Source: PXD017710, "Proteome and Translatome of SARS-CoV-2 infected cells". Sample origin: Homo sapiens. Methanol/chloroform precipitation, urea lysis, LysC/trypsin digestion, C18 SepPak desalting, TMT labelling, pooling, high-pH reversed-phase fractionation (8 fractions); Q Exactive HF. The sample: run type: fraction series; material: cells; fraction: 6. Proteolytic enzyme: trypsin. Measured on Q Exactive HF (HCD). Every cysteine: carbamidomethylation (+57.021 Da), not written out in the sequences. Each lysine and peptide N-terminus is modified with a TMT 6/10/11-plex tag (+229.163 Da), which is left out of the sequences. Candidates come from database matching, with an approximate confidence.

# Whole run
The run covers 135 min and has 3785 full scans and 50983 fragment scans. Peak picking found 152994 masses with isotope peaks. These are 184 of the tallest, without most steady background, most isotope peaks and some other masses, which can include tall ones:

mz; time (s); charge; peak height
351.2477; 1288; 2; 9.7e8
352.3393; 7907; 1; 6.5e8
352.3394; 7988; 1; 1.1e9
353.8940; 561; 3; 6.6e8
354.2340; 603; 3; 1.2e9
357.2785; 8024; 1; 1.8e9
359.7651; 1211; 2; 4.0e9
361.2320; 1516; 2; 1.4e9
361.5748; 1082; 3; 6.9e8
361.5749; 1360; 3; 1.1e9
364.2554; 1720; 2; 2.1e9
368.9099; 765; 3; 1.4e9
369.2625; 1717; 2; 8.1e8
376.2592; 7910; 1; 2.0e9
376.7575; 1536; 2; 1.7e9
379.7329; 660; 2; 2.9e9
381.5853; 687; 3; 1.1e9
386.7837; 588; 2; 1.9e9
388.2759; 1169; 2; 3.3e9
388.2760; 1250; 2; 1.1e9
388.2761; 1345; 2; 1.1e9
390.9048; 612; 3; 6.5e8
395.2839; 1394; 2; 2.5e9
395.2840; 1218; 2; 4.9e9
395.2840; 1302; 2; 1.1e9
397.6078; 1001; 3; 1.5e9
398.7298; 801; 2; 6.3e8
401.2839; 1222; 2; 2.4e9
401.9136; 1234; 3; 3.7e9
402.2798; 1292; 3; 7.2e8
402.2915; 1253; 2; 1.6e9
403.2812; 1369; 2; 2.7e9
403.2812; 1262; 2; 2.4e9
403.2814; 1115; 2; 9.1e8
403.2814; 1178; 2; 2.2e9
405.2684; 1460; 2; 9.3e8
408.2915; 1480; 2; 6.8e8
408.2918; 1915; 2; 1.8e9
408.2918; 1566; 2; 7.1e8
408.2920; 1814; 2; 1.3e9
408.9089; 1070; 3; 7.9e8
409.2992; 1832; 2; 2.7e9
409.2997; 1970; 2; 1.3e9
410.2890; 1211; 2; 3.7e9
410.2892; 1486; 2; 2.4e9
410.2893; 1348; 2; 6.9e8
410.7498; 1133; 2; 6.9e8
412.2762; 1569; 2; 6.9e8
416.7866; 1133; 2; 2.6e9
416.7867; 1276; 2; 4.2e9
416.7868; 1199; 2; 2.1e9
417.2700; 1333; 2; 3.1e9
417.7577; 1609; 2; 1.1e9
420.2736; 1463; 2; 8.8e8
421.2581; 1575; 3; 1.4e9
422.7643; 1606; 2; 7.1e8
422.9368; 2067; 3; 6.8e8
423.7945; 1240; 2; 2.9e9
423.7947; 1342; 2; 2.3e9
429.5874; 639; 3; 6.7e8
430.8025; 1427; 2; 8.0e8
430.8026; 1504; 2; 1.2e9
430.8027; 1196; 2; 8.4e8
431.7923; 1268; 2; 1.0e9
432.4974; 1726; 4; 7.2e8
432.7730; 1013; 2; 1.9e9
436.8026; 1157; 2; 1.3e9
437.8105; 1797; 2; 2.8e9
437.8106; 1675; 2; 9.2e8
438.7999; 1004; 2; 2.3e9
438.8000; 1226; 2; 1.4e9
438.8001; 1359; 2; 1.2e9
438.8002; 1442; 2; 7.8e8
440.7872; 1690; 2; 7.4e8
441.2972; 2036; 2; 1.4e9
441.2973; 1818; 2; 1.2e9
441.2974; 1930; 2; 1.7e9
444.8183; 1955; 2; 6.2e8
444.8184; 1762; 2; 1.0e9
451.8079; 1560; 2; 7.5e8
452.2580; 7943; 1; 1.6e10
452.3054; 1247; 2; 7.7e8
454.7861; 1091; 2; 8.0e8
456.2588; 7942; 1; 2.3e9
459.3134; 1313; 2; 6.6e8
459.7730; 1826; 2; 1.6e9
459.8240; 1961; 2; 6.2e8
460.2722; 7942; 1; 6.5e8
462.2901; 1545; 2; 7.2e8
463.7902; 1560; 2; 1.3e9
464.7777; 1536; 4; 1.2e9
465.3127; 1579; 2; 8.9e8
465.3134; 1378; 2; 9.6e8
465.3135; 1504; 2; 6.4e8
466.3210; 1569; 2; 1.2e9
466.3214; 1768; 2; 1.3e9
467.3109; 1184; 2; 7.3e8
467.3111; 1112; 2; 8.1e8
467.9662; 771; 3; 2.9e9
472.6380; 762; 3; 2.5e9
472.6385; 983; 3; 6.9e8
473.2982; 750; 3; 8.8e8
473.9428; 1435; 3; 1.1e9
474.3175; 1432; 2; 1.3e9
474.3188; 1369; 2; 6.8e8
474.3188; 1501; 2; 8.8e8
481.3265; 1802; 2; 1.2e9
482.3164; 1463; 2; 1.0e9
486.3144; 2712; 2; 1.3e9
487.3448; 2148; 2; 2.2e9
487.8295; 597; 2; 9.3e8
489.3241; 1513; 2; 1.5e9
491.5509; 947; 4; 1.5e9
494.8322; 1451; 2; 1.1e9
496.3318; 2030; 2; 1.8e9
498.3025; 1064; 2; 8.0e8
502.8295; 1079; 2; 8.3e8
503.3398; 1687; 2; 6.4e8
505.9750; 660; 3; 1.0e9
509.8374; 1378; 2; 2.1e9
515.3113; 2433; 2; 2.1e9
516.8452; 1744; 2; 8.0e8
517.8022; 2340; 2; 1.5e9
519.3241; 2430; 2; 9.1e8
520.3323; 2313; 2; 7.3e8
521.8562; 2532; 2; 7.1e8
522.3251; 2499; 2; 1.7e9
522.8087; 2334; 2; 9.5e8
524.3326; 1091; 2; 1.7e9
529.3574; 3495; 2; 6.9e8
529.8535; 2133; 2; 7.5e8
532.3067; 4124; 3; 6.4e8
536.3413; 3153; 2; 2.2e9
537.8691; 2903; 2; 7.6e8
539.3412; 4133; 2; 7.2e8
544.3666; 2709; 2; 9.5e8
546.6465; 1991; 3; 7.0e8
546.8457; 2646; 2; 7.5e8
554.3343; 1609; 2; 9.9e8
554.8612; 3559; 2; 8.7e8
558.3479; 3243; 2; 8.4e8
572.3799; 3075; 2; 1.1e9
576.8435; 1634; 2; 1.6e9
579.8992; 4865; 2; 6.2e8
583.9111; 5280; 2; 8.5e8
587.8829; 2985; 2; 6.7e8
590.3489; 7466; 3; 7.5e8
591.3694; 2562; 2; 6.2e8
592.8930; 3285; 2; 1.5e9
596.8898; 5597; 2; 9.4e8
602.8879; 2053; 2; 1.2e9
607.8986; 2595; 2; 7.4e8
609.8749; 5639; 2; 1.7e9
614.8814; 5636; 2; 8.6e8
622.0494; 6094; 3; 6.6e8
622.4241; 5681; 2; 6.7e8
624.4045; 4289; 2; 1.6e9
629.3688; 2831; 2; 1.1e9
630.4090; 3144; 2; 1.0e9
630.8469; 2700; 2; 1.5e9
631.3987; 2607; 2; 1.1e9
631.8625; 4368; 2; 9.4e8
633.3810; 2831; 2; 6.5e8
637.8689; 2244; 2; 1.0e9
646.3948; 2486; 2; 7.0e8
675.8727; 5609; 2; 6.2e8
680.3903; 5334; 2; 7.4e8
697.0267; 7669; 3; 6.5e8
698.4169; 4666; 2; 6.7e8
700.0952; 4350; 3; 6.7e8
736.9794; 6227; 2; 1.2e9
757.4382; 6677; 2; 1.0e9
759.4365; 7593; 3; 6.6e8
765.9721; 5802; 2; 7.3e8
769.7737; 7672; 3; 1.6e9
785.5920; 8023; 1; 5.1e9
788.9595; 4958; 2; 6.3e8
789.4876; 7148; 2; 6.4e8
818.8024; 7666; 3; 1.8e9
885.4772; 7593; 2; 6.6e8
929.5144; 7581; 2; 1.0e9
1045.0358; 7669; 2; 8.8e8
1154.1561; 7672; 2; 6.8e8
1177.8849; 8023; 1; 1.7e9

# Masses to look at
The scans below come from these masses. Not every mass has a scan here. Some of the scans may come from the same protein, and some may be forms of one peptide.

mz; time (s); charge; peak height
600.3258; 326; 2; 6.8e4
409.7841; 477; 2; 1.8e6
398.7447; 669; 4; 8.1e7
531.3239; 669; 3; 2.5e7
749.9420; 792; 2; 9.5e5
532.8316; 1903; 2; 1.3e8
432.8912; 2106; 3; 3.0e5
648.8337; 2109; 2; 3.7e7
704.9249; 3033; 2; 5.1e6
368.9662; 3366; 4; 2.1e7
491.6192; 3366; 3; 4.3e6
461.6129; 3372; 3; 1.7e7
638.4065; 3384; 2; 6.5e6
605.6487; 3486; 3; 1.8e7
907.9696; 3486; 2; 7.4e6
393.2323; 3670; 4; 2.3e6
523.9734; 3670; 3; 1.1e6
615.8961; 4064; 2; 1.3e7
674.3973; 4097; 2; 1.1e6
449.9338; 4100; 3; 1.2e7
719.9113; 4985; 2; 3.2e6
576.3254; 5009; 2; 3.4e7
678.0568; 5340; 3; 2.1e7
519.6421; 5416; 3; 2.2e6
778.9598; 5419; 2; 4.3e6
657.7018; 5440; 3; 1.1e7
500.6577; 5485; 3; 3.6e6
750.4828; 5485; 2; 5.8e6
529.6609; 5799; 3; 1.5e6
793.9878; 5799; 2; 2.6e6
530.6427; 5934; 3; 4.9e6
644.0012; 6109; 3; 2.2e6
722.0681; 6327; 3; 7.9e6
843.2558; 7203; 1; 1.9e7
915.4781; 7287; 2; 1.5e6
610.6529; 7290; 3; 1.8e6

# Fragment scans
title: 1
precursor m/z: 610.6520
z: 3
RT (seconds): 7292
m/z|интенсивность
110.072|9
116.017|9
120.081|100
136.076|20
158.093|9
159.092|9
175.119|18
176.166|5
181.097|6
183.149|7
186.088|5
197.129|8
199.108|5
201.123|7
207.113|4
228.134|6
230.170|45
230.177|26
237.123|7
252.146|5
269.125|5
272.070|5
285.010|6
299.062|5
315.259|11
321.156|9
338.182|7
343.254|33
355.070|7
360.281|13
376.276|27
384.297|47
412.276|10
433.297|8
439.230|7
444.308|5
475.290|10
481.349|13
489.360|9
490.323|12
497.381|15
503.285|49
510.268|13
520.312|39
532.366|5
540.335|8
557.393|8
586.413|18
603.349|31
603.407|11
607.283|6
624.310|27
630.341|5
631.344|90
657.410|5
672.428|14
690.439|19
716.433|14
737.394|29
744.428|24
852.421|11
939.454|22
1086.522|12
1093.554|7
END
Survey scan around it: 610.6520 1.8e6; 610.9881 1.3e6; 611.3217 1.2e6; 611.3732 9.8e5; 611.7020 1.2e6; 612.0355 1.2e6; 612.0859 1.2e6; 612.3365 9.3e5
Candidates, best first: {"LCQIFSDLNATYR": "confident, 99%"}
Source protein: U2 snRNP-associated SURP motif-containing protein (U2SURP, O15042)
Peak labels: 120.081 -> immonium F; 136.076 -> immonium Y; 158.093 -> y1-17; 175.119 -> y1; 186.088 -> int(NA); 228.134 -> int(LN); 230.170 -> tag ion; 315.259 -> a1; 321.156 -> y2-17; 338.182 -> y2; 343.254 -> b1; 439.230 -> y3; 475.290 -> a2; 503.285 -> b2; 510.268 -> y4; 603.349 -> a3; 607.283 -> y5-17; 624.310 -> y5; 631.344 -> b3; 716.433 -> a4; 737.394 -> y6; 744.428 -> b4; 852.421 -> y7; 939.454 -> y8; 1086.522 -> y9; 1093.554 -> b7

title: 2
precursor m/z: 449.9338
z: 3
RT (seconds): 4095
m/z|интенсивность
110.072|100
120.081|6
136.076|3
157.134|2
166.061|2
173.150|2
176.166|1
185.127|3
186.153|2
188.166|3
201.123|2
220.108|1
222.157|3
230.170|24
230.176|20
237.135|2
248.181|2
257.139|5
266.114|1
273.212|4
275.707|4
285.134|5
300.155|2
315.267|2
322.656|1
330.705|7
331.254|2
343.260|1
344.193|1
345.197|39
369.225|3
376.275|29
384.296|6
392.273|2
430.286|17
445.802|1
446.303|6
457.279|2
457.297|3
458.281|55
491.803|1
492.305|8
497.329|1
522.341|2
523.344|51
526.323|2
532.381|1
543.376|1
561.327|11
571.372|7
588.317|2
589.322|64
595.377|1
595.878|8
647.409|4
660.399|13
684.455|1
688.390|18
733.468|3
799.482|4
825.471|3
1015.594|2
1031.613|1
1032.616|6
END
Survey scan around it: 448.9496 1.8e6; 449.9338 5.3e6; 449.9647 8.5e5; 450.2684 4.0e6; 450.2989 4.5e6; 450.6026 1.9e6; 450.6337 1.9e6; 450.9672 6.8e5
Candidates, best first: {"DIMVHFK": "confident, 99%"}
Source protein: Cullin-4A (CUL4A, Q13619)
Peak labels: 110.072 -> immonium H; 120.081 -> immonium F; 230.170 -> tag ion; 237.135 -> int(VH); 257.139 -> int(HF-28); 285.134 -> int(HF); 330.705 -> y3^2; 345.197 -> b1; 376.275 -> y1; 430.286 -> a2; 458.281 -> b2; 523.344 -> y2; 561.327 -> a3; 589.322 -> b3; 660.399 -> y3; 688.390 -> b4

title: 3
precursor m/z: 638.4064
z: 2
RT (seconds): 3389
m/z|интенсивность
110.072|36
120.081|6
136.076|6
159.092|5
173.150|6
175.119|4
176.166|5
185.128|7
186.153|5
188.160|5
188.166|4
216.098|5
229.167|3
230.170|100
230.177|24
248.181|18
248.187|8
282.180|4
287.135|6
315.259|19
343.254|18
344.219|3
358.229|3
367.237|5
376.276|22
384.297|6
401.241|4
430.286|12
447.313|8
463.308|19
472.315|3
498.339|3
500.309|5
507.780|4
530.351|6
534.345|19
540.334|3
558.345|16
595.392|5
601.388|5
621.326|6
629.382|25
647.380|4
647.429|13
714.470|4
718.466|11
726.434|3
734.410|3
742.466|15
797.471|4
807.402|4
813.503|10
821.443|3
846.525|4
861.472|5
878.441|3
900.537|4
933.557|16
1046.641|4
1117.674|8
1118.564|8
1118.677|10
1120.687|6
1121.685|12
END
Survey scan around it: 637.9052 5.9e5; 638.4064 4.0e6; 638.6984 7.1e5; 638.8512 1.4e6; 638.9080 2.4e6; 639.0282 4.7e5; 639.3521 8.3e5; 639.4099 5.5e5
Candidates, best first: {"ISQALASK": "confident, 99%"}
Source protein: RNA polymerase II-associated protein 3 (RPAP3, Q9H6T3)
Peak labels: 230.170 -> tag ion; 287.135 -> int(SQA); 315.259 -> a1; 343.254 -> b1; 376.276 -> y1; 430.286 -> b2; 463.308 -> y2; 530.351 -> a3; 534.345 -> y3; 540.334 -> b3-18; 558.345 -> b3; 601.388 -> a4; 629.382 -> b4; 647.429 -> y4; 714.470 -> a5; 718.466 -> y5; 742.466 -> b5; 813.503 -> b6; 846.525 -> y6; 900.537 -> b7; 933.557 -> y7

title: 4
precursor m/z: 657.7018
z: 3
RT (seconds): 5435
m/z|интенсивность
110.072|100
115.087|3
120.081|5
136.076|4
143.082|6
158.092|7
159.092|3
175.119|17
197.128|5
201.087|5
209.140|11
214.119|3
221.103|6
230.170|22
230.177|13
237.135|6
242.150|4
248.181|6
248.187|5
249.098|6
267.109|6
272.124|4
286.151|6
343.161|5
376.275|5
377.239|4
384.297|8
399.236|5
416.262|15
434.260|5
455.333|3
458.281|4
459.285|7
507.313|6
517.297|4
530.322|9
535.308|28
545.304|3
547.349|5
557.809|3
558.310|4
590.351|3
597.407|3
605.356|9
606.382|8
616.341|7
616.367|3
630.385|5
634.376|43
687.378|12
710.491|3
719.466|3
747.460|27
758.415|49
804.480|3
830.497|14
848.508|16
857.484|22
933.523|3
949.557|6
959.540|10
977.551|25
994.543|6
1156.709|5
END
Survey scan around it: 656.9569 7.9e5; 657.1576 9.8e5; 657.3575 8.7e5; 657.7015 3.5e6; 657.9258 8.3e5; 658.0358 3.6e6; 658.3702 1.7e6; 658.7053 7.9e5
Candidates, best first: {"FGTVLTEHVAAAELGAR": "confident, 99%"}
Source protein: 5-hydroxymethyl-dUMP N-hydrolase (DNPH1, O43598)
Peak labels: 110.072 -> immonium H; 115.087 -> int(AA-28); 120.081 -> immonium F; 143.082 -> int(AA); 158.092 -> y1-17; 175.119 -> y1; 201.087 -> int(AE); 209.140 -> int(HV-28); 214.119 -> int(AAA); 230.170 -> tag ion; 237.135 -> int(HV); 242.150 -> int(VAA); 249.098 -> int(EH-18); 267.109 -> int(EH); 272.124 -> int(AAE); 286.151 -> y3-17; 343.161 -> int(AAAE); 377.239 -> b1; 399.236 -> y4-17; 416.262 -> y4; 434.260 -> b2; 507.313 -> a3; 517.297 -> b3-18; 535.308 -> b3; 545.304 -> y5; 557.809 -> b8^2; 558.310 -> b8^2 isotope; 606.382 -> a4; 616.341 -> y6; 616.367 -> b4-18; 634.376 -> b4; 687.378 -> y7; 719.466 -> a5; 747.460 -> b5; 758.415 -> y8; 830.497 -> b6-18; 848.508 -> b6; 857.484 -> y9; 949.557 -> a7; 959.540 -> b7-18; 977.551 -> b7; 994.543 -> y10

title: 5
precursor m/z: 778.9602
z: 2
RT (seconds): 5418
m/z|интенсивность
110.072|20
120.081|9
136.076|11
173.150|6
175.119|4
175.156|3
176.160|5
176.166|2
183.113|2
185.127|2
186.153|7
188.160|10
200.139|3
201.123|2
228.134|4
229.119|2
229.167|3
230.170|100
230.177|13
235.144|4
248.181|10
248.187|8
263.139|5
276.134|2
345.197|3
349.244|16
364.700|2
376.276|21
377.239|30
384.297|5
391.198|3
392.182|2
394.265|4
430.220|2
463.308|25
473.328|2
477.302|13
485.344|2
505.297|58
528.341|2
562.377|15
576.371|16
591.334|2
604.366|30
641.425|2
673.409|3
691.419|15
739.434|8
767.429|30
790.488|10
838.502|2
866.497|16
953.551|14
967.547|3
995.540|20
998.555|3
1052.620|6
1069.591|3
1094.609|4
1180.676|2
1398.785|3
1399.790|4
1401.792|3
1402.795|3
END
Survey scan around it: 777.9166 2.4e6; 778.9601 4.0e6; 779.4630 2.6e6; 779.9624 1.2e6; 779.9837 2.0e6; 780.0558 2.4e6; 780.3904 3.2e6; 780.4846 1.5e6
Candidates, best first: {"FQVYVEVSK": "confident, 99%"}
Source protein: N-myc-interactor (NMI, Q13287)
Peak labels: 120.081 -> immonium F; 136.076 -> immonium Y; 200.139 -> int(QV-28); 201.123 -> int(VE-28); 228.134 -> int(QV); 229.119 -> int(VE); 230.170 -> tag ion; 235.144 -> int(VY-28); 263.139 -> int(VY); 349.244 -> a1; 376.276 -> y1; 377.239 -> b1; 391.198 -> int(QVY); 392.182 -> int(YVE); 463.308 -> y2; 477.302 -> a2; 505.297 -> b2; 562.377 -> y3; 576.371 -> a3; 604.366 -> b3; 673.409 -> y4-18; 691.419 -> y4; 739.434 -> a4; 767.429 -> b4; 790.488 -> y5; 838.502 -> a5; 866.497 -> b5; 953.551 -> y6; 967.547 -> a6; 995.540 -> b6; 1052.620 -> y7; 1094.609 -> b7; 1180.676 -> y8

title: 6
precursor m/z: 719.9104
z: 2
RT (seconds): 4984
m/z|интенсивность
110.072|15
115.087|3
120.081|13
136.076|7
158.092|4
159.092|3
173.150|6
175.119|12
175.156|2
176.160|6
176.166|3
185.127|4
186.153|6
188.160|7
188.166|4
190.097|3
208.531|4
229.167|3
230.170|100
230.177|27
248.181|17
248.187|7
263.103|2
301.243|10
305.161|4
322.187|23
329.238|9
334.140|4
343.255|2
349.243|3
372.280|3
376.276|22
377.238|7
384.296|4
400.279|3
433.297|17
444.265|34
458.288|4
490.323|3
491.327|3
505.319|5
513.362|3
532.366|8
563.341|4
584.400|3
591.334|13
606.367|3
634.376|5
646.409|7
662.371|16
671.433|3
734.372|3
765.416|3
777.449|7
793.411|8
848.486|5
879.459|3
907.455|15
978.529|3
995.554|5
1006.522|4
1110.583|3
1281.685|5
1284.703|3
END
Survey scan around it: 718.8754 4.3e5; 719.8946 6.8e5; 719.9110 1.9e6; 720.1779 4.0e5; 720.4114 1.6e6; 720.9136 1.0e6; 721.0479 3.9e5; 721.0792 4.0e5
Candidates, best first: {"VN[+0.9840]FAMNVGK": "confident, 99%"}
Source protein: Pyruvate kinase PKM (PKM, P14618)
Peak labels: 120.081 -> immonium F; 230.170 -> tag ion; 301.243 -> a1; 329.238 -> b1; 334.140 -> int(N[+0.9840]FA); 376.276 -> y1; 433.297 -> y2; 444.265 -> b2; 532.366 -> y3; 563.341 -> a3; 591.334 -> b3; 634.376 -> a4; 646.409 -> y4; 662.371 -> b4; 765.416 -> a5; 777.449 -> y5; 793.411 -> b5; 848.486 -> y6; 879.459 -> a6; 907.455 -> b6; 978.529 -> y7-17; 995.554 -> y7; 1006.522 -> b7; 1110.583 -> y8

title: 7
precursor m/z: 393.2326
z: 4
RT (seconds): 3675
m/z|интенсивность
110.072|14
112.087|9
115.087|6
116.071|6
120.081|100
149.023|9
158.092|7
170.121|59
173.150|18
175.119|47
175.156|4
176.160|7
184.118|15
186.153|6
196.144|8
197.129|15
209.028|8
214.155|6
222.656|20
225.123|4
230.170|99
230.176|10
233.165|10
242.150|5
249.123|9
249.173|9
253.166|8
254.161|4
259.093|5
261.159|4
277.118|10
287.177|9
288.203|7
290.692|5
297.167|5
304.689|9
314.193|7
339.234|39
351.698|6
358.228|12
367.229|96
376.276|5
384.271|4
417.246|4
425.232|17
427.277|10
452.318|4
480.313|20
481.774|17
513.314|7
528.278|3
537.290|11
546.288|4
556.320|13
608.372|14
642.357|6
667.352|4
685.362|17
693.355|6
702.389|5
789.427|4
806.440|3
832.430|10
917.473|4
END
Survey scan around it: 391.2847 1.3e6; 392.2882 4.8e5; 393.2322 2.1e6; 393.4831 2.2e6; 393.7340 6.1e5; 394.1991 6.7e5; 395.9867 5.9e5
Candidates, best first: {"HLQLFEELRR": "confident, 99%"}
Source protein: Pyruvate kinase PKM (PKM, P14618)
Peak labels: 110.072 -> immonium H; 112.087 -> immonium R-17; 120.081 -> immonium F; 158.092 -> y1-17; 175.119 -> y1; 184.118 -> b1^2; 214.155 -> int(LQ-28); 222.656 -> y3^2; 230.170 -> tag ion; 233.165 -> int(LF-28); 242.150 -> int(LQ); 249.123 -> int(FE-28); 259.093 -> int(EE); 261.159 -> int(LF); 277.118 -> int(FE); 287.177 -> y4^2; 304.689 -> b3^2; 314.193 -> y2-17; 339.234 -> a1; 351.698 -> y5^2; 367.229 -> b1; 425.232 -> y6^2; 427.277 -> y3-17; 452.318 -> a2; 480.313 -> b2; 481.774 -> y7^2; 528.278 -> int(EELR); 537.290 -> y8-17^2; 556.320 -> y4-17; 608.372 -> b3; 685.362 -> y5-17; 702.389 -> y5; 832.430 -> y6-17

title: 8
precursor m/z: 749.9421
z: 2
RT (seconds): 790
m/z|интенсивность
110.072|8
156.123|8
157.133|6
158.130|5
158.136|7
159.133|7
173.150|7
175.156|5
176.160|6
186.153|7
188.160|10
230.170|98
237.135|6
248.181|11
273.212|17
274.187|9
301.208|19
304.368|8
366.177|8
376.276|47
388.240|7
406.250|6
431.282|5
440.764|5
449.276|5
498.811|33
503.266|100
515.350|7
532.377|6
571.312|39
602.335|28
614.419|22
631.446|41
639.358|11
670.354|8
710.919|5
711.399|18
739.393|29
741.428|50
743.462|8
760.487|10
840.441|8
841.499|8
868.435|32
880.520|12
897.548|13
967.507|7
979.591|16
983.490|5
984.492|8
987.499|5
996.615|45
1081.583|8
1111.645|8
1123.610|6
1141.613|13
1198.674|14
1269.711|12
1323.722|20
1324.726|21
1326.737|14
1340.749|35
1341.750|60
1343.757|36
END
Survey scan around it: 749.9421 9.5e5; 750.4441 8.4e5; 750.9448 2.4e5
Candidates, best first: {"ASDVHEVRK": "confident, 99%"}
Source protein: Pyruvate kinase PKM (PKM, P14618)
Peak labels: 110.072 -> immonium H; 230.170 -> tag ion; 237.135 -> int(VH); 273.212 -> a1; 301.208 -> b1; 366.177 -> int(VHE); 376.276 -> y1; 388.240 -> b2; 440.764 -> y5-17^2; 449.276 -> y5^2; 498.811 -> y6^2; 503.266 -> b3; 515.350 -> y2-17; 532.377 -> y2; 602.335 -> b4; 614.419 -> y3-17; 631.446 -> y3; 711.399 -> a5; 739.393 -> b5; 741.428 -> prec-17^2; 743.462 -> y4-17; 760.487 -> y4; 840.441 -> a6; 868.435 -> b6; 880.520 -> y5-17; 897.548 -> y5; 967.507 -> b7; 979.591 -> y6-17; 996.615 -> y6; 1111.645 -> y7; 1123.610 -> b8; 1198.674 -> y8

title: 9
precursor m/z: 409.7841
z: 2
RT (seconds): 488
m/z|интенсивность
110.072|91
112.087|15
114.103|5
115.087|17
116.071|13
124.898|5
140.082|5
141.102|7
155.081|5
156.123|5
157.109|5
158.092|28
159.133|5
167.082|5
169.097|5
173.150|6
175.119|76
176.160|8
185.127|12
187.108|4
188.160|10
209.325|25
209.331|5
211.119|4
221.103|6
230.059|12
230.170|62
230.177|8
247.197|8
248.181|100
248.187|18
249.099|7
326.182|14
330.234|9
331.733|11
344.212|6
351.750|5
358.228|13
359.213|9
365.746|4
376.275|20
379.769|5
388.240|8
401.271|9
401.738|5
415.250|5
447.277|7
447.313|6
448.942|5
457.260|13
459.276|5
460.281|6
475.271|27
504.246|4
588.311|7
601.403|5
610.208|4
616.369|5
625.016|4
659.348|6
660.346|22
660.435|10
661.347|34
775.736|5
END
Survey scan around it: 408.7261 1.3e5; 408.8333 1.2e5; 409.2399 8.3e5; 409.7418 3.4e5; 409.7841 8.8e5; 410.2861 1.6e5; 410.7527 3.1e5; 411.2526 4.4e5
Candidates, best first: not identified

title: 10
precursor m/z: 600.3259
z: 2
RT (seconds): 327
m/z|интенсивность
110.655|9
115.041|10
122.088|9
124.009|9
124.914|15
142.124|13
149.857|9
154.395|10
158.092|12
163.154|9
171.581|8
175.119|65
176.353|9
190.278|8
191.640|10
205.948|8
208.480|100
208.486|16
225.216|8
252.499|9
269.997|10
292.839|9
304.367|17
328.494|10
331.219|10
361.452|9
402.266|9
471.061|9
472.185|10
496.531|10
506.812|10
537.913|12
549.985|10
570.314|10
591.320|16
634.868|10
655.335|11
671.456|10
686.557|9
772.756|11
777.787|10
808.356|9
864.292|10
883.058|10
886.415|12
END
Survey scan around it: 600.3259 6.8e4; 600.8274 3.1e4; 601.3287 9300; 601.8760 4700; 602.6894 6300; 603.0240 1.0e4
Candidates, best first: no confident match

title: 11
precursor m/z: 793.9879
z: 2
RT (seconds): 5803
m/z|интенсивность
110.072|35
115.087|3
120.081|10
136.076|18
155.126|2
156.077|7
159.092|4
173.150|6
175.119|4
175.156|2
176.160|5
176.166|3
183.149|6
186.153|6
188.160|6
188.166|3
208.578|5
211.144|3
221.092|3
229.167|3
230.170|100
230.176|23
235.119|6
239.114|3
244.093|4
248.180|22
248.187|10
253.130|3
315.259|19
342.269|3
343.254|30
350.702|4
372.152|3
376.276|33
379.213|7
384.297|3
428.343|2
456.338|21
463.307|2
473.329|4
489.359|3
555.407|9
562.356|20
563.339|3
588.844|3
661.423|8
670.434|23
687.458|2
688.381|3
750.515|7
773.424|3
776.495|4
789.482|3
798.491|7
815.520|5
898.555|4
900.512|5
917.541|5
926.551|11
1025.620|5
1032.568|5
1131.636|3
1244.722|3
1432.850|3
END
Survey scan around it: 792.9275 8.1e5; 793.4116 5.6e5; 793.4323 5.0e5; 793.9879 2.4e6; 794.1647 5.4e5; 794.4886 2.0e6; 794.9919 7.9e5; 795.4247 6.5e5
Candidates, best first: {"ILVDQQVWK": "confident, 99%"}
Source protein: FAST kinase domain-containing protein 2, mitochondrial (FASTKD2, Q9NYY8)
Peak labels: 159.092 -> immonium W; 230.170 -> tag ion; 315.259 -> a1; 343.254 -> b1; 372.152 -> int(DQQ); 376.276 -> y1; 428.343 -> a2; 456.338 -> b2; 555.407 -> b3; 562.356 -> y2; 661.423 -> y3; 670.434 -> b4; 789.482 -> y4; 798.491 -> b5; 898.555 -> a6; 900.512 -> y5-17; 917.541 -> y5; 926.551 -> b6; 1025.620 -> b7; 1032.568 -> y6; 1131.636 -> y7; 1244.722 -> y8

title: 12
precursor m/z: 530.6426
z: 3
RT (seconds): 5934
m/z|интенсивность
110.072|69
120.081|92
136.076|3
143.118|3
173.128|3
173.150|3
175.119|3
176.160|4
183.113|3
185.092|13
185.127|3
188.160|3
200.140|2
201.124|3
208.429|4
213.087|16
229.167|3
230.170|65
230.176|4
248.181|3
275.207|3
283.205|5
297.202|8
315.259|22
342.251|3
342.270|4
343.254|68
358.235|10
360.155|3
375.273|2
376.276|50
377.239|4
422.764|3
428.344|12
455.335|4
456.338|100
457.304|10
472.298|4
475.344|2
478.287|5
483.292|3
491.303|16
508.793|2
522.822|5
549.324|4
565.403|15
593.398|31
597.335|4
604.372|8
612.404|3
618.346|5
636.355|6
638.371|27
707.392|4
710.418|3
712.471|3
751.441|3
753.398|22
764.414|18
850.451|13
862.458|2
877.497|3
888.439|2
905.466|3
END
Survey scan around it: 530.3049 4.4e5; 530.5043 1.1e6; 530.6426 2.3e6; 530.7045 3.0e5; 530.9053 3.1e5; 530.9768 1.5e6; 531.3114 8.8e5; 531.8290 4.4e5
Candidates, best first: {"IIHFPDFDK": "confident, 99%"}
Source protein: Nucleotide sugar transporter SLC35D2 (SLC35D2, Q76EJ3)
Peak labels: 110.072 -> immonium H; 120.081 -> immonium F; 185.092 -> int(PD-28); 213.087 -> int(PD); 230.170 -> tag ion; 297.202 -> b3^2; 315.259 -> a1; 343.254 -> b1; 360.155 -> int(FPD); 376.276 -> y1; 428.344 -> a2; 456.338 -> b2; 491.303 -> y2; 565.403 -> a3; 593.398 -> b3; 638.371 -> y3; 753.398 -> y4; 850.451 -> y5

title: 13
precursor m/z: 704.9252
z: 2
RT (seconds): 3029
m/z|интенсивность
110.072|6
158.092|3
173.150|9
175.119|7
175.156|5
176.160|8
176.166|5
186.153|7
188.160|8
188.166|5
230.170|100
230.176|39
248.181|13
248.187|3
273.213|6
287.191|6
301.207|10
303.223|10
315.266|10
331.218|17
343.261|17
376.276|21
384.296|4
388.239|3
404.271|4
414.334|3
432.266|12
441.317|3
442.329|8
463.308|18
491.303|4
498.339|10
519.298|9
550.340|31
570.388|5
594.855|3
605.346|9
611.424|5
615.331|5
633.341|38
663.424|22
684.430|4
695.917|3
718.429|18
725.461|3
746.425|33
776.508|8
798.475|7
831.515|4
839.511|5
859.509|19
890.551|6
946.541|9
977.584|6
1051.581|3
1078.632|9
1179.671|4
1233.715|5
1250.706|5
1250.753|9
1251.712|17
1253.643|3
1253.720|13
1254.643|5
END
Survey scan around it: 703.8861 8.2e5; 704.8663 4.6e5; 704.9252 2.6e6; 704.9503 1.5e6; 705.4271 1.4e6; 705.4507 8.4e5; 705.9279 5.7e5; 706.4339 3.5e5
Candidates, best first: {"TTSNLLSSK": "confident, 99%"}
Source protein: Serine/threonine-protein kinase LMTK2 (LMTK2, Q8IWU2)
Peak labels: 230.170 -> tag ion; 303.223 -> a1; 331.218 -> b1; 376.276 -> y1; 404.271 -> a2; 432.266 -> b2; 463.308 -> y2; 491.303 -> a3; 519.298 -> b3; 550.340 -> y3; 605.346 -> a4; 615.331 -> b4-18; 633.341 -> b4; 663.424 -> y4; 695.917 -> prec-18^2; 718.429 -> a5; 746.425 -> b5; 776.508 -> y5; 831.515 -> a6; 859.509 -> b6; 890.551 -> y6; 946.541 -> b7; 977.584 -> y7; 1078.632 -> y8

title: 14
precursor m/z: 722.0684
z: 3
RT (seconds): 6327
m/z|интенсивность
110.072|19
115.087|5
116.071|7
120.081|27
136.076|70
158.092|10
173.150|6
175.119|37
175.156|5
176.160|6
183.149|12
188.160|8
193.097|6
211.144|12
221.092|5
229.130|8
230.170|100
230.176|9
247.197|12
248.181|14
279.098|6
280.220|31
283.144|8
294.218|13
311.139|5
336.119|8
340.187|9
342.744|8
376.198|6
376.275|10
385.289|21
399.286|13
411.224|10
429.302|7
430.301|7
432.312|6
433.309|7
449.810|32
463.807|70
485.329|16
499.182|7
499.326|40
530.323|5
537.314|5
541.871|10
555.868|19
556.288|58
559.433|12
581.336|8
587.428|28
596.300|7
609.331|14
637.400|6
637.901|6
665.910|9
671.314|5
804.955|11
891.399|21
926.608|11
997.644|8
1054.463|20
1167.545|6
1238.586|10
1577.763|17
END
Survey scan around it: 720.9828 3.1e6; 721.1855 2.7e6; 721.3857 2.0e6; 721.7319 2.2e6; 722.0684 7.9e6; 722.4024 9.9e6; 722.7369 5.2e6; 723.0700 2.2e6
Candidates, best first: {"KPLEALYGYDYFAR": "confident, 99%"}
Source protein: Serine hydrolase BPHL (BPHL, Q86WA6)
Peak labels: 120.081 -> immonium F; 136.076 -> immonium Y; 158.092 -> y1-17; 175.119 -> y1; 183.149 -> int(PL-28); 193.097 -> int(YG-28); 211.144 -> int(PL); 221.092 -> int(YG); 229.130 -> y2-17; 230.170 -> tag ion; 279.098 -> int(YD); 283.144 -> int(YF-28); 294.218 -> b1^2; 311.139 -> int(YF); 336.119 -> int(GYD); 340.187 -> int(PLE); 342.744 -> b2^2; 376.198 -> y3-17; 399.286 -> b3^2; 411.224 -> int(PLEA); 463.807 -> b4^2; 499.182 -> int(YGYD); 499.326 -> b5^2; 555.868 -> b6^2; 556.288 -> y4; 559.433 -> a1; 587.428 -> b1; 637.400 -> b7^2; 637.901 -> b7^2 isotope; 665.910 -> b8^2; 671.314 -> y5; 804.955 -> b10^2; 891.399 -> y7; 926.608 -> b4; 997.644 -> b5; 1054.463 -> y8; 1167.545 -> y9; 1238.586 -> y10; 1577.763 -> y13

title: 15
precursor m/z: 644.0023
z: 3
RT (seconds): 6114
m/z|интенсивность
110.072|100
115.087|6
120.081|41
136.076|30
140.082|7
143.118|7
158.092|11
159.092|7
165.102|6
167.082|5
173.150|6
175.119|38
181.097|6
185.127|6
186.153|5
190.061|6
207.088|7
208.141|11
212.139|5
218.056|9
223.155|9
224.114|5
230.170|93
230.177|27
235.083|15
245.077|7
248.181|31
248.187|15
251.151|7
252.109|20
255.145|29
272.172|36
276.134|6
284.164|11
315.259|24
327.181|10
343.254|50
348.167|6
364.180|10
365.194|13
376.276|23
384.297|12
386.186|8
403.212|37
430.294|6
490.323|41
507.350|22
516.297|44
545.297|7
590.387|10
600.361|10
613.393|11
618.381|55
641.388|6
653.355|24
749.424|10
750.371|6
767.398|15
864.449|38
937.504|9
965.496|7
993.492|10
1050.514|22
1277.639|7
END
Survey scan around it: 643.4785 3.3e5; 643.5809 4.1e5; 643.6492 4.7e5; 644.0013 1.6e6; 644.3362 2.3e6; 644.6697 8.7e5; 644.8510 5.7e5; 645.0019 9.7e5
Candidates, best first: {"IFQMDEGLNHIMPR": "confident, 99%"}
Source protein: Ubiquitin carboxyl-terminal hydrolase 4 (USP4, Q13107)
Peak labels: 110.072 -> immonium H; 120.081 -> immonium F; 158.092 -> y1-17; 175.119 -> y1; 223.155 -> int(HI-28); 224.114 -> int(NH-28); 230.170 -> tag ion; 245.077 -> int(DE); 251.151 -> int(HI); 252.109 -> int(NH); 255.145 -> y2-17; 272.172 -> y2; 276.134 -> int(FQ); 315.259 -> a1; 327.181 -> y5^2; 343.254 -> b1; 365.194 -> int(LNH); 386.186 -> y3-17; 403.212 -> y3; 490.323 -> b2; 516.297 -> y4; 590.387 -> a3; 618.381 -> b3; 653.355 -> y5; 749.424 -> b4; 750.371 -> y6-17; 767.398 -> y6; 864.449 -> b5; 937.504 -> y8; 965.496 -> prec^2; 993.492 -> b6; 1050.514 -> b7; 1277.639 -> b9

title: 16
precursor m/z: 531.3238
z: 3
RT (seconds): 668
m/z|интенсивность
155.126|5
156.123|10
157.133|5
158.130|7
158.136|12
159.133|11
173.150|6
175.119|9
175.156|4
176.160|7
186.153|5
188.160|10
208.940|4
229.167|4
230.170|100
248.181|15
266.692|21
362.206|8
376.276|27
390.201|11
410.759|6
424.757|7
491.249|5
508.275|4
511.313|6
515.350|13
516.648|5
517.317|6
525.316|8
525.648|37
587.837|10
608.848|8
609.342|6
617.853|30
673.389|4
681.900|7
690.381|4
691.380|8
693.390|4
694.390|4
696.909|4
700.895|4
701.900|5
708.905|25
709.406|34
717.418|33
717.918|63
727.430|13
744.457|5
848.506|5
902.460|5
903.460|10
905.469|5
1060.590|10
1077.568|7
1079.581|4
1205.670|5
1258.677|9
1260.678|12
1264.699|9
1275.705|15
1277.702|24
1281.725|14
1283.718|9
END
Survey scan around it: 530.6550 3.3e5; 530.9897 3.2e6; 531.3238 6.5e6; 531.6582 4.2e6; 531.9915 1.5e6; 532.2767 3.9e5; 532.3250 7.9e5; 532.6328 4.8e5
Candidates, best first: {"CTKPDRK": "confident, 99%"}
Source protein: Protein transport protein Sec61 subunit gamma (SEC61G, P60059)
Peak labels: 230.170 -> tag ion; 266.692 -> y2^2; 362.206 -> a1; 376.276 -> y1; 390.201 -> b1; 424.757 -> b3^2; 491.249 -> b2; 515.350 -> y2-17; 525.316 -> prec-18^3; 525.648 -> prec-17^3; 608.848 -> b6^2; 727.430 -> y4-17; 744.457 -> y4; 848.506 -> b3; 1060.590 -> b5

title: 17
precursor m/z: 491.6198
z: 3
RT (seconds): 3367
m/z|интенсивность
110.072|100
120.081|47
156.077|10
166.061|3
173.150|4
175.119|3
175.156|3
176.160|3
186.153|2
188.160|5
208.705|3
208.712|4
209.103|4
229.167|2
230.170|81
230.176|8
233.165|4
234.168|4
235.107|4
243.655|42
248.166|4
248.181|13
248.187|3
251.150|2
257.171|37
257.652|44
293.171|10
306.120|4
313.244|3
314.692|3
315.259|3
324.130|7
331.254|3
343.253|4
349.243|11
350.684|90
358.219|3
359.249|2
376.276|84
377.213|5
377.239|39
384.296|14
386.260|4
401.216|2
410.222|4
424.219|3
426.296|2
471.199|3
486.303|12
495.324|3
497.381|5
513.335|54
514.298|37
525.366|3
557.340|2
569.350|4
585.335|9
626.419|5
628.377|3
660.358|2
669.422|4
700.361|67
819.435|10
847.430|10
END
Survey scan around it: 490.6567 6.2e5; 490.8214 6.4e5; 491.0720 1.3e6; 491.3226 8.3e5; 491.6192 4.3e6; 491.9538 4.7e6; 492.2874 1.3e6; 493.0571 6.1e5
Candidates, best first: {"FHADFIHK": "confident, 99%"}
Source protein: Serine hydrolase BPHL (BPHL, Q86WA6)
Peak labels: 110.072 -> immonium H; 120.081 -> immonium F; 209.103 -> int(HA); 230.170 -> tag ion; 251.150 -> int(IH); 257.171 -> y2^2; 257.652 -> b2^2; 293.171 -> b3^2; 324.130 -> int(HAD); 349.243 -> a1; 350.684 -> b4^2; 359.249 -> y1-17; 376.276 -> y1; 377.239 -> b1; 424.219 -> b5^2; 471.199 -> int(HADF); 486.303 -> a2; 495.324 -> y2-18; 513.335 -> y2; 514.298 -> b2; 557.340 -> a3; 585.335 -> b3; 626.419 -> y3; 700.361 -> b4; 819.435 -> a5; 847.430 -> b5

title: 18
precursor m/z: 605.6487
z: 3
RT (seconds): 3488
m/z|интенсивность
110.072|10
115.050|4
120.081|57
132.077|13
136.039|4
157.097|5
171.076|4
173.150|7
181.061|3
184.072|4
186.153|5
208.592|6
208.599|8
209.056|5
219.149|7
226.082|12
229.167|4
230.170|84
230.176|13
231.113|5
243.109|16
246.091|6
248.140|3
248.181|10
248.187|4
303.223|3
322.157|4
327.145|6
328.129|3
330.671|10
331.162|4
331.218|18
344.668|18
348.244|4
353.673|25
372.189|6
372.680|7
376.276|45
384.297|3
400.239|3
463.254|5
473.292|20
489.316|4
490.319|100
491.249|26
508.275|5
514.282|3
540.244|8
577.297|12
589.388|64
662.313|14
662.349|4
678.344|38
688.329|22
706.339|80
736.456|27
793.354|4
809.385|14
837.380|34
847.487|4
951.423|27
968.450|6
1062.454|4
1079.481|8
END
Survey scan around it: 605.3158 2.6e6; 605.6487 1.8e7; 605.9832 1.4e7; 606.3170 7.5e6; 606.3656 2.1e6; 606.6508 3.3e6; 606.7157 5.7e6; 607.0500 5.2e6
Candidates, best first: {"TCNTMNQFVNK": "confident, 99%"}
Source protein: COP9 signalosome complex subunit 6 (COPS6, Q7L5N1)
Peak labels: 120.081 -> immonium F; 230.170 -> tag ion; 243.109 -> int(NQ); 246.091 -> int(MN); 303.223 -> a1; 331.218 -> b1; 376.276 -> y1; 463.254 -> a2; 473.292 -> y2-17; 490.319 -> y2; 491.249 -> b2; 577.297 -> a3; 589.388 -> y3; 678.344 -> a4; 688.329 -> b4-18; 706.339 -> b4; 736.456 -> y4; 809.385 -> a5; 837.380 -> b5; 847.487 -> y5-17; 951.423 -> b6; 1062.454 -> b7-17; 1079.481 -> b7

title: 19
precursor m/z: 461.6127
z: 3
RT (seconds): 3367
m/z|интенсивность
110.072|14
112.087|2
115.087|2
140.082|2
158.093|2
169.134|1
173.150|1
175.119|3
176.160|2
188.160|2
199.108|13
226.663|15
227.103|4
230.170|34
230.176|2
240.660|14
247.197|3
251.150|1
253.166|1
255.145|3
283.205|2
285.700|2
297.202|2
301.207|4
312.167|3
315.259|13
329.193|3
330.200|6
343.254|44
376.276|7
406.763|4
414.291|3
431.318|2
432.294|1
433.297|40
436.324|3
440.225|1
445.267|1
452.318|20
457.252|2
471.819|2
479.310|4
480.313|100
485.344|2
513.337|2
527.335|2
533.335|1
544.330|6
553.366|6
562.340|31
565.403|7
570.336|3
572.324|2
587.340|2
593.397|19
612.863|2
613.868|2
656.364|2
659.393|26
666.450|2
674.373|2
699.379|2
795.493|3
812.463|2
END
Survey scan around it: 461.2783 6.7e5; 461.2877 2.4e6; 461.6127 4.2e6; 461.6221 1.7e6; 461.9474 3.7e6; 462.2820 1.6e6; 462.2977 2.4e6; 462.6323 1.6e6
Candidates, best first: {"LHLMPEGK": "confident, 99%"}
Source protein: Serine hydrolase BPHL (BPHL, Q86WA6)
Peak labels: 110.072 -> immonium H; 199.108 -> int(PE-28); 227.103 -> int(PE); 230.170 -> tag ion; 240.660 -> b2^2; 251.150 -> int(HL); 297.202 -> b3^2; 315.259 -> a1; 330.200 -> y4^2; 343.254 -> b1; 376.276 -> y1; 433.297 -> y2; 452.318 -> a2; 480.313 -> b2; 544.330 -> y3-18; 562.340 -> y3; 565.403 -> a3; 593.397 -> b3; 659.393 -> y4
Another precursor seems to contribute: AIRLELQGPR (3+, m/z 461.29): 175.119 -> y1; 329.193 -> y3; 414.291 -> b2; 457.252 -> y4; 570.336 -> y5; 699.379 -> y6; 812.463 -> y7

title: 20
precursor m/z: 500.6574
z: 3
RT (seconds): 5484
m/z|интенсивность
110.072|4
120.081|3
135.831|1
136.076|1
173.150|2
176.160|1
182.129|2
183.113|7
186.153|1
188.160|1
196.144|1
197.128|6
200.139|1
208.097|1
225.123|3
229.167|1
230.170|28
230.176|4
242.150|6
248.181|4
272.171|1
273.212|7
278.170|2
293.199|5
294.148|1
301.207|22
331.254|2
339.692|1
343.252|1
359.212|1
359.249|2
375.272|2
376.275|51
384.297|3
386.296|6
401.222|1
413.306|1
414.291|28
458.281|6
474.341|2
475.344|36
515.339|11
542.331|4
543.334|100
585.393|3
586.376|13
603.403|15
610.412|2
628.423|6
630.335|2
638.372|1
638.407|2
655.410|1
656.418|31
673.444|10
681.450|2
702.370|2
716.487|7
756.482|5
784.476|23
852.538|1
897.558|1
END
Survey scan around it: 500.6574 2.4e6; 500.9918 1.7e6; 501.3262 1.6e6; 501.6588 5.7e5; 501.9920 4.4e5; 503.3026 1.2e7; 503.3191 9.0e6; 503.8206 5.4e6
Candidates, best first: {"AIELQLQVK": "confident, 99%"}
Source protein: RNA polymerase II-associated protein 3 (RPAP3, Q9H6T3)
Peak labels: 230.170 -> tag ion; 242.150 -> int(LQ); 273.212 -> a1; 301.207 -> b1; 359.249 -> y1-17; 376.275 -> y1; 386.296 -> a2; 414.291 -> b2; 475.344 -> y2; 515.339 -> a3; 543.334 -> b3; 585.393 -> y3-18; 586.376 -> y3-17; 603.403 -> y3; 628.423 -> a4; 638.407 -> b4-18; 656.418 -> b4; 716.487 -> y4; 756.482 -> a5; 784.476 -> b5; 897.558 -> b6

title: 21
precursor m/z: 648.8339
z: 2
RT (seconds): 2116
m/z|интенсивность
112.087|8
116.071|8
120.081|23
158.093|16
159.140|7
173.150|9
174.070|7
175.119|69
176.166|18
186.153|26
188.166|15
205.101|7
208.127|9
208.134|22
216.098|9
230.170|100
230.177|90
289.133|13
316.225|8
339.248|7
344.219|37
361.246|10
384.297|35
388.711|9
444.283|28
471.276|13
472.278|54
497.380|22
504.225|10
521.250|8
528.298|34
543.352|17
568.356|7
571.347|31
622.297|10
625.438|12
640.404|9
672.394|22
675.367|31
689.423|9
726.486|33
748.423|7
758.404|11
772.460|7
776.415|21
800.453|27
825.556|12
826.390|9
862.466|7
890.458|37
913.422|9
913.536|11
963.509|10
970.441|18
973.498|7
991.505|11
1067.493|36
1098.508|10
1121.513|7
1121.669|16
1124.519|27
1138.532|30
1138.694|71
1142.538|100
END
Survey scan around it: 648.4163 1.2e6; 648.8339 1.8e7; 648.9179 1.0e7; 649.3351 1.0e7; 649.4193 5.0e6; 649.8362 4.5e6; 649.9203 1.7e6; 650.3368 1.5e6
Candidates, best first: {"PGSGFTNTMR": "confident, 99%"}
Source protein: Pyruvate kinase PKM (PKM, P14618)
Peak labels: 112.087 -> immonium R-17; 120.081 -> immonium F; 158.093 -> y1-17; 175.119 -> y1; 230.170 -> tag ion; 289.133 -> y2-17; 471.276 -> b3; 504.225 -> y4-17; 521.250 -> y4; 528.298 -> b4; 622.297 -> y5; 675.367 -> b5; 748.423 -> a6; 758.404 -> b6-18; 776.415 -> b6; 826.390 -> y7; 862.466 -> a7; 890.458 -> b7; 913.422 -> y8; 963.509 -> a8; 970.441 -> y9; 973.498 -> b8-18; 991.505 -> b8

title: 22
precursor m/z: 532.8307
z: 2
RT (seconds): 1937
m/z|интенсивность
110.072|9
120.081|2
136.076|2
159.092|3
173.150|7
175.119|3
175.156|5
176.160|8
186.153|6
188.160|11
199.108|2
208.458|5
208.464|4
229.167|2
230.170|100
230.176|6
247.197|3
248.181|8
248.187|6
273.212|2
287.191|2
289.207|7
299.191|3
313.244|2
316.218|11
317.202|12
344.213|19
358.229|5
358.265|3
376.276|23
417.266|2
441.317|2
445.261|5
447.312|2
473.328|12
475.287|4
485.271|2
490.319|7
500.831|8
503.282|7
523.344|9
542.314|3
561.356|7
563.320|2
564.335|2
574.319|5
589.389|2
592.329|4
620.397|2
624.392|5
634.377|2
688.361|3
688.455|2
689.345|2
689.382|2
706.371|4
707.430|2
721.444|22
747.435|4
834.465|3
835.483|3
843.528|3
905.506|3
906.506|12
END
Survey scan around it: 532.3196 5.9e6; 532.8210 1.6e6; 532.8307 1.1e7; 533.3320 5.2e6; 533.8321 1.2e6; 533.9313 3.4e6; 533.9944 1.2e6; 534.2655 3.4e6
Candidates, best first: {"GASATAK isolated at M+1": "unlikely, 35%", "NPVRPPR": "unlikely, 15%"}
Another sequence also explains some of the peaks.
Peak labels, taking the likeliest candidate: 230.170 -> tag ion; 287.191 -> b1; 358.229 -> b2; 358.265 -> y1-18; 376.276 -> y1; 417.266 -> a3; 445.261 -> b3; 447.312 -> y2

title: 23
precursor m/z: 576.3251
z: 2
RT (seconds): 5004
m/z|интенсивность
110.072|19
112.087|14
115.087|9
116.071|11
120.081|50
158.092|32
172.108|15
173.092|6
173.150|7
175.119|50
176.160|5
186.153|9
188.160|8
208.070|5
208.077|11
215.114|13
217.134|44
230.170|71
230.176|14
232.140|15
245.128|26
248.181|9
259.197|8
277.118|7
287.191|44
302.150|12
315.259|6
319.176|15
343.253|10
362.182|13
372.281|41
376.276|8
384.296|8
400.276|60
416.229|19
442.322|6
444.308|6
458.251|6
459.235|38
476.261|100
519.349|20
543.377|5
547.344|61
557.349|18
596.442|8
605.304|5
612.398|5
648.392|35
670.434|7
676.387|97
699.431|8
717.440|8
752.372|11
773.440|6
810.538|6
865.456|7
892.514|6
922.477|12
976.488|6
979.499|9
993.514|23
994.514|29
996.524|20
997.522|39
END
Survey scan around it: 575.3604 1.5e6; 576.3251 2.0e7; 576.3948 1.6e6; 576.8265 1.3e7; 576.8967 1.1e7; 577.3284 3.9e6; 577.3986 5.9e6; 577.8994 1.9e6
Candidates, best first: {"GIFEPFGR": "confident, 99%"}
Source protein: RNA-binding protein 39 (RBM39, Q14498)
Peak labels: 112.087 -> immonium R-17; 120.081 -> immonium F; 158.092 -> y1-17; 175.119 -> y1; 215.114 -> y2-17; 217.134 -> int(PF-28); 230.170 -> tag ion; 232.140 -> y2; 245.128 -> int(PF); 259.197 -> a1; 277.118 -> int(FE); 287.191 -> b1; 302.150 -> int(PFG); 362.182 -> y3-17; 372.281 -> a2; 400.276 -> b2; 458.251 -> y4-18; 459.235 -> y4-17; 476.261 -> y4; 519.349 -> a3; 547.344 -> b3; 605.304 -> y5; 648.392 -> a4; 676.387 -> b4; 752.372 -> y6; 773.440 -> b5; 865.456 -> y7

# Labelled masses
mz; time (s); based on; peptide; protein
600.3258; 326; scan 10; unknown; -
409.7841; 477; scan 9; unknown; -
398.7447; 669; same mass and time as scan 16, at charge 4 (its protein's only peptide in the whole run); CTKPDRK; SEC61G (rests on one peptide)
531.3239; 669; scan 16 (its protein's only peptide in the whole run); CTKPDRK; SEC61G (rests on one peptide)
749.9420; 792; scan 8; ASDVHEVRK; PKM
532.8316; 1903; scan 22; GASATAK isolated at M+1 (only a guess); -
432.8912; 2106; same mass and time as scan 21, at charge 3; PGSGFTNTMR; PKM
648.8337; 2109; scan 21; PGSGFTNTMR; PKM
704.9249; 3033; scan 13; TTSNLLSSK; LMTK2
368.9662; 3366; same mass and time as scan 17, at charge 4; FHADFIHK; BPHL
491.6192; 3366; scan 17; FHADFIHK; BPHL
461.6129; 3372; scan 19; LHLMPEGK; BPHL
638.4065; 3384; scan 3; ISQALASK; RPAP3
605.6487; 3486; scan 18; TCNTMNQFVNK; COPS6
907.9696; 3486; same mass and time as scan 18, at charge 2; TCNTMNQFVNK; COPS6
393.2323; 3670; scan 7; HLQLFEELRR; PKM
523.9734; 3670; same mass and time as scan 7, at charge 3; HLQLFEELRR; PKM
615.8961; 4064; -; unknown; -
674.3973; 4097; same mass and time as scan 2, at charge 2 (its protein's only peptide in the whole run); DIMVHFK; CUL4A (rests on one peptide)
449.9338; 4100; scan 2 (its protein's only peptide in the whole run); DIMVHFK; CUL4A (rests on one peptide)
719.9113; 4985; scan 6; VN[+0.9840]FAMNVGK; PKM
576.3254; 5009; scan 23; GIFEPFGR; RBM39
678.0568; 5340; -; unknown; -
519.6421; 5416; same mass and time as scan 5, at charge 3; FQVYVEVSK; NMI
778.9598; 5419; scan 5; FQVYVEVSK; NMI
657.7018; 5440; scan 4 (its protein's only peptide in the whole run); FGTVLTEHVAAAELGAR; DNPH1 (rests on one peptide)
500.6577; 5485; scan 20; AIELQLQVK; RPAP3
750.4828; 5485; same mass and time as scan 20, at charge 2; AIELQLQVK; RPAP3
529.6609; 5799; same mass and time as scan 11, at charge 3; ILVDQQVWK; FASTKD2
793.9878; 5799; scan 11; ILVDQQVWK; FASTKD2
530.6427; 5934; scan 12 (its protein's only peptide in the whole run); IIHFPDFDK; SLC35D2 (rests on one peptide)
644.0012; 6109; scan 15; IFQMDEGLNHIMPR; USP4
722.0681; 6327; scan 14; KPLEALYGYDYFAR; BPHL
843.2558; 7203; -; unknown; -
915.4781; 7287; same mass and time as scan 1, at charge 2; LCQIFSDLNATYR; U2SURP
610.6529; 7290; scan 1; LCQIFSDLNATYR; U2SURP

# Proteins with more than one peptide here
- Scans 3 and 20: 2 peptides of RNA polymerase II-associated protein 3 (RPAP3, Q9H6T3). These scans cover residues 7-15 and 244-251 of its 665 residues.
- Scans 6, 7, 8 and 21: 4 peptides of Pyruvate kinase PKM (PKM, P14618). These scans cover residues 248-256, 391-400, 490-498 and 517-526 of its 531 residues.
- Scans 14, 17 and 19: 3 peptides of Serine hydrolase BPHL (BPHL, Q86WA6). These scans cover residues 191-204, 250-257 and 264-271 of its 291 residues.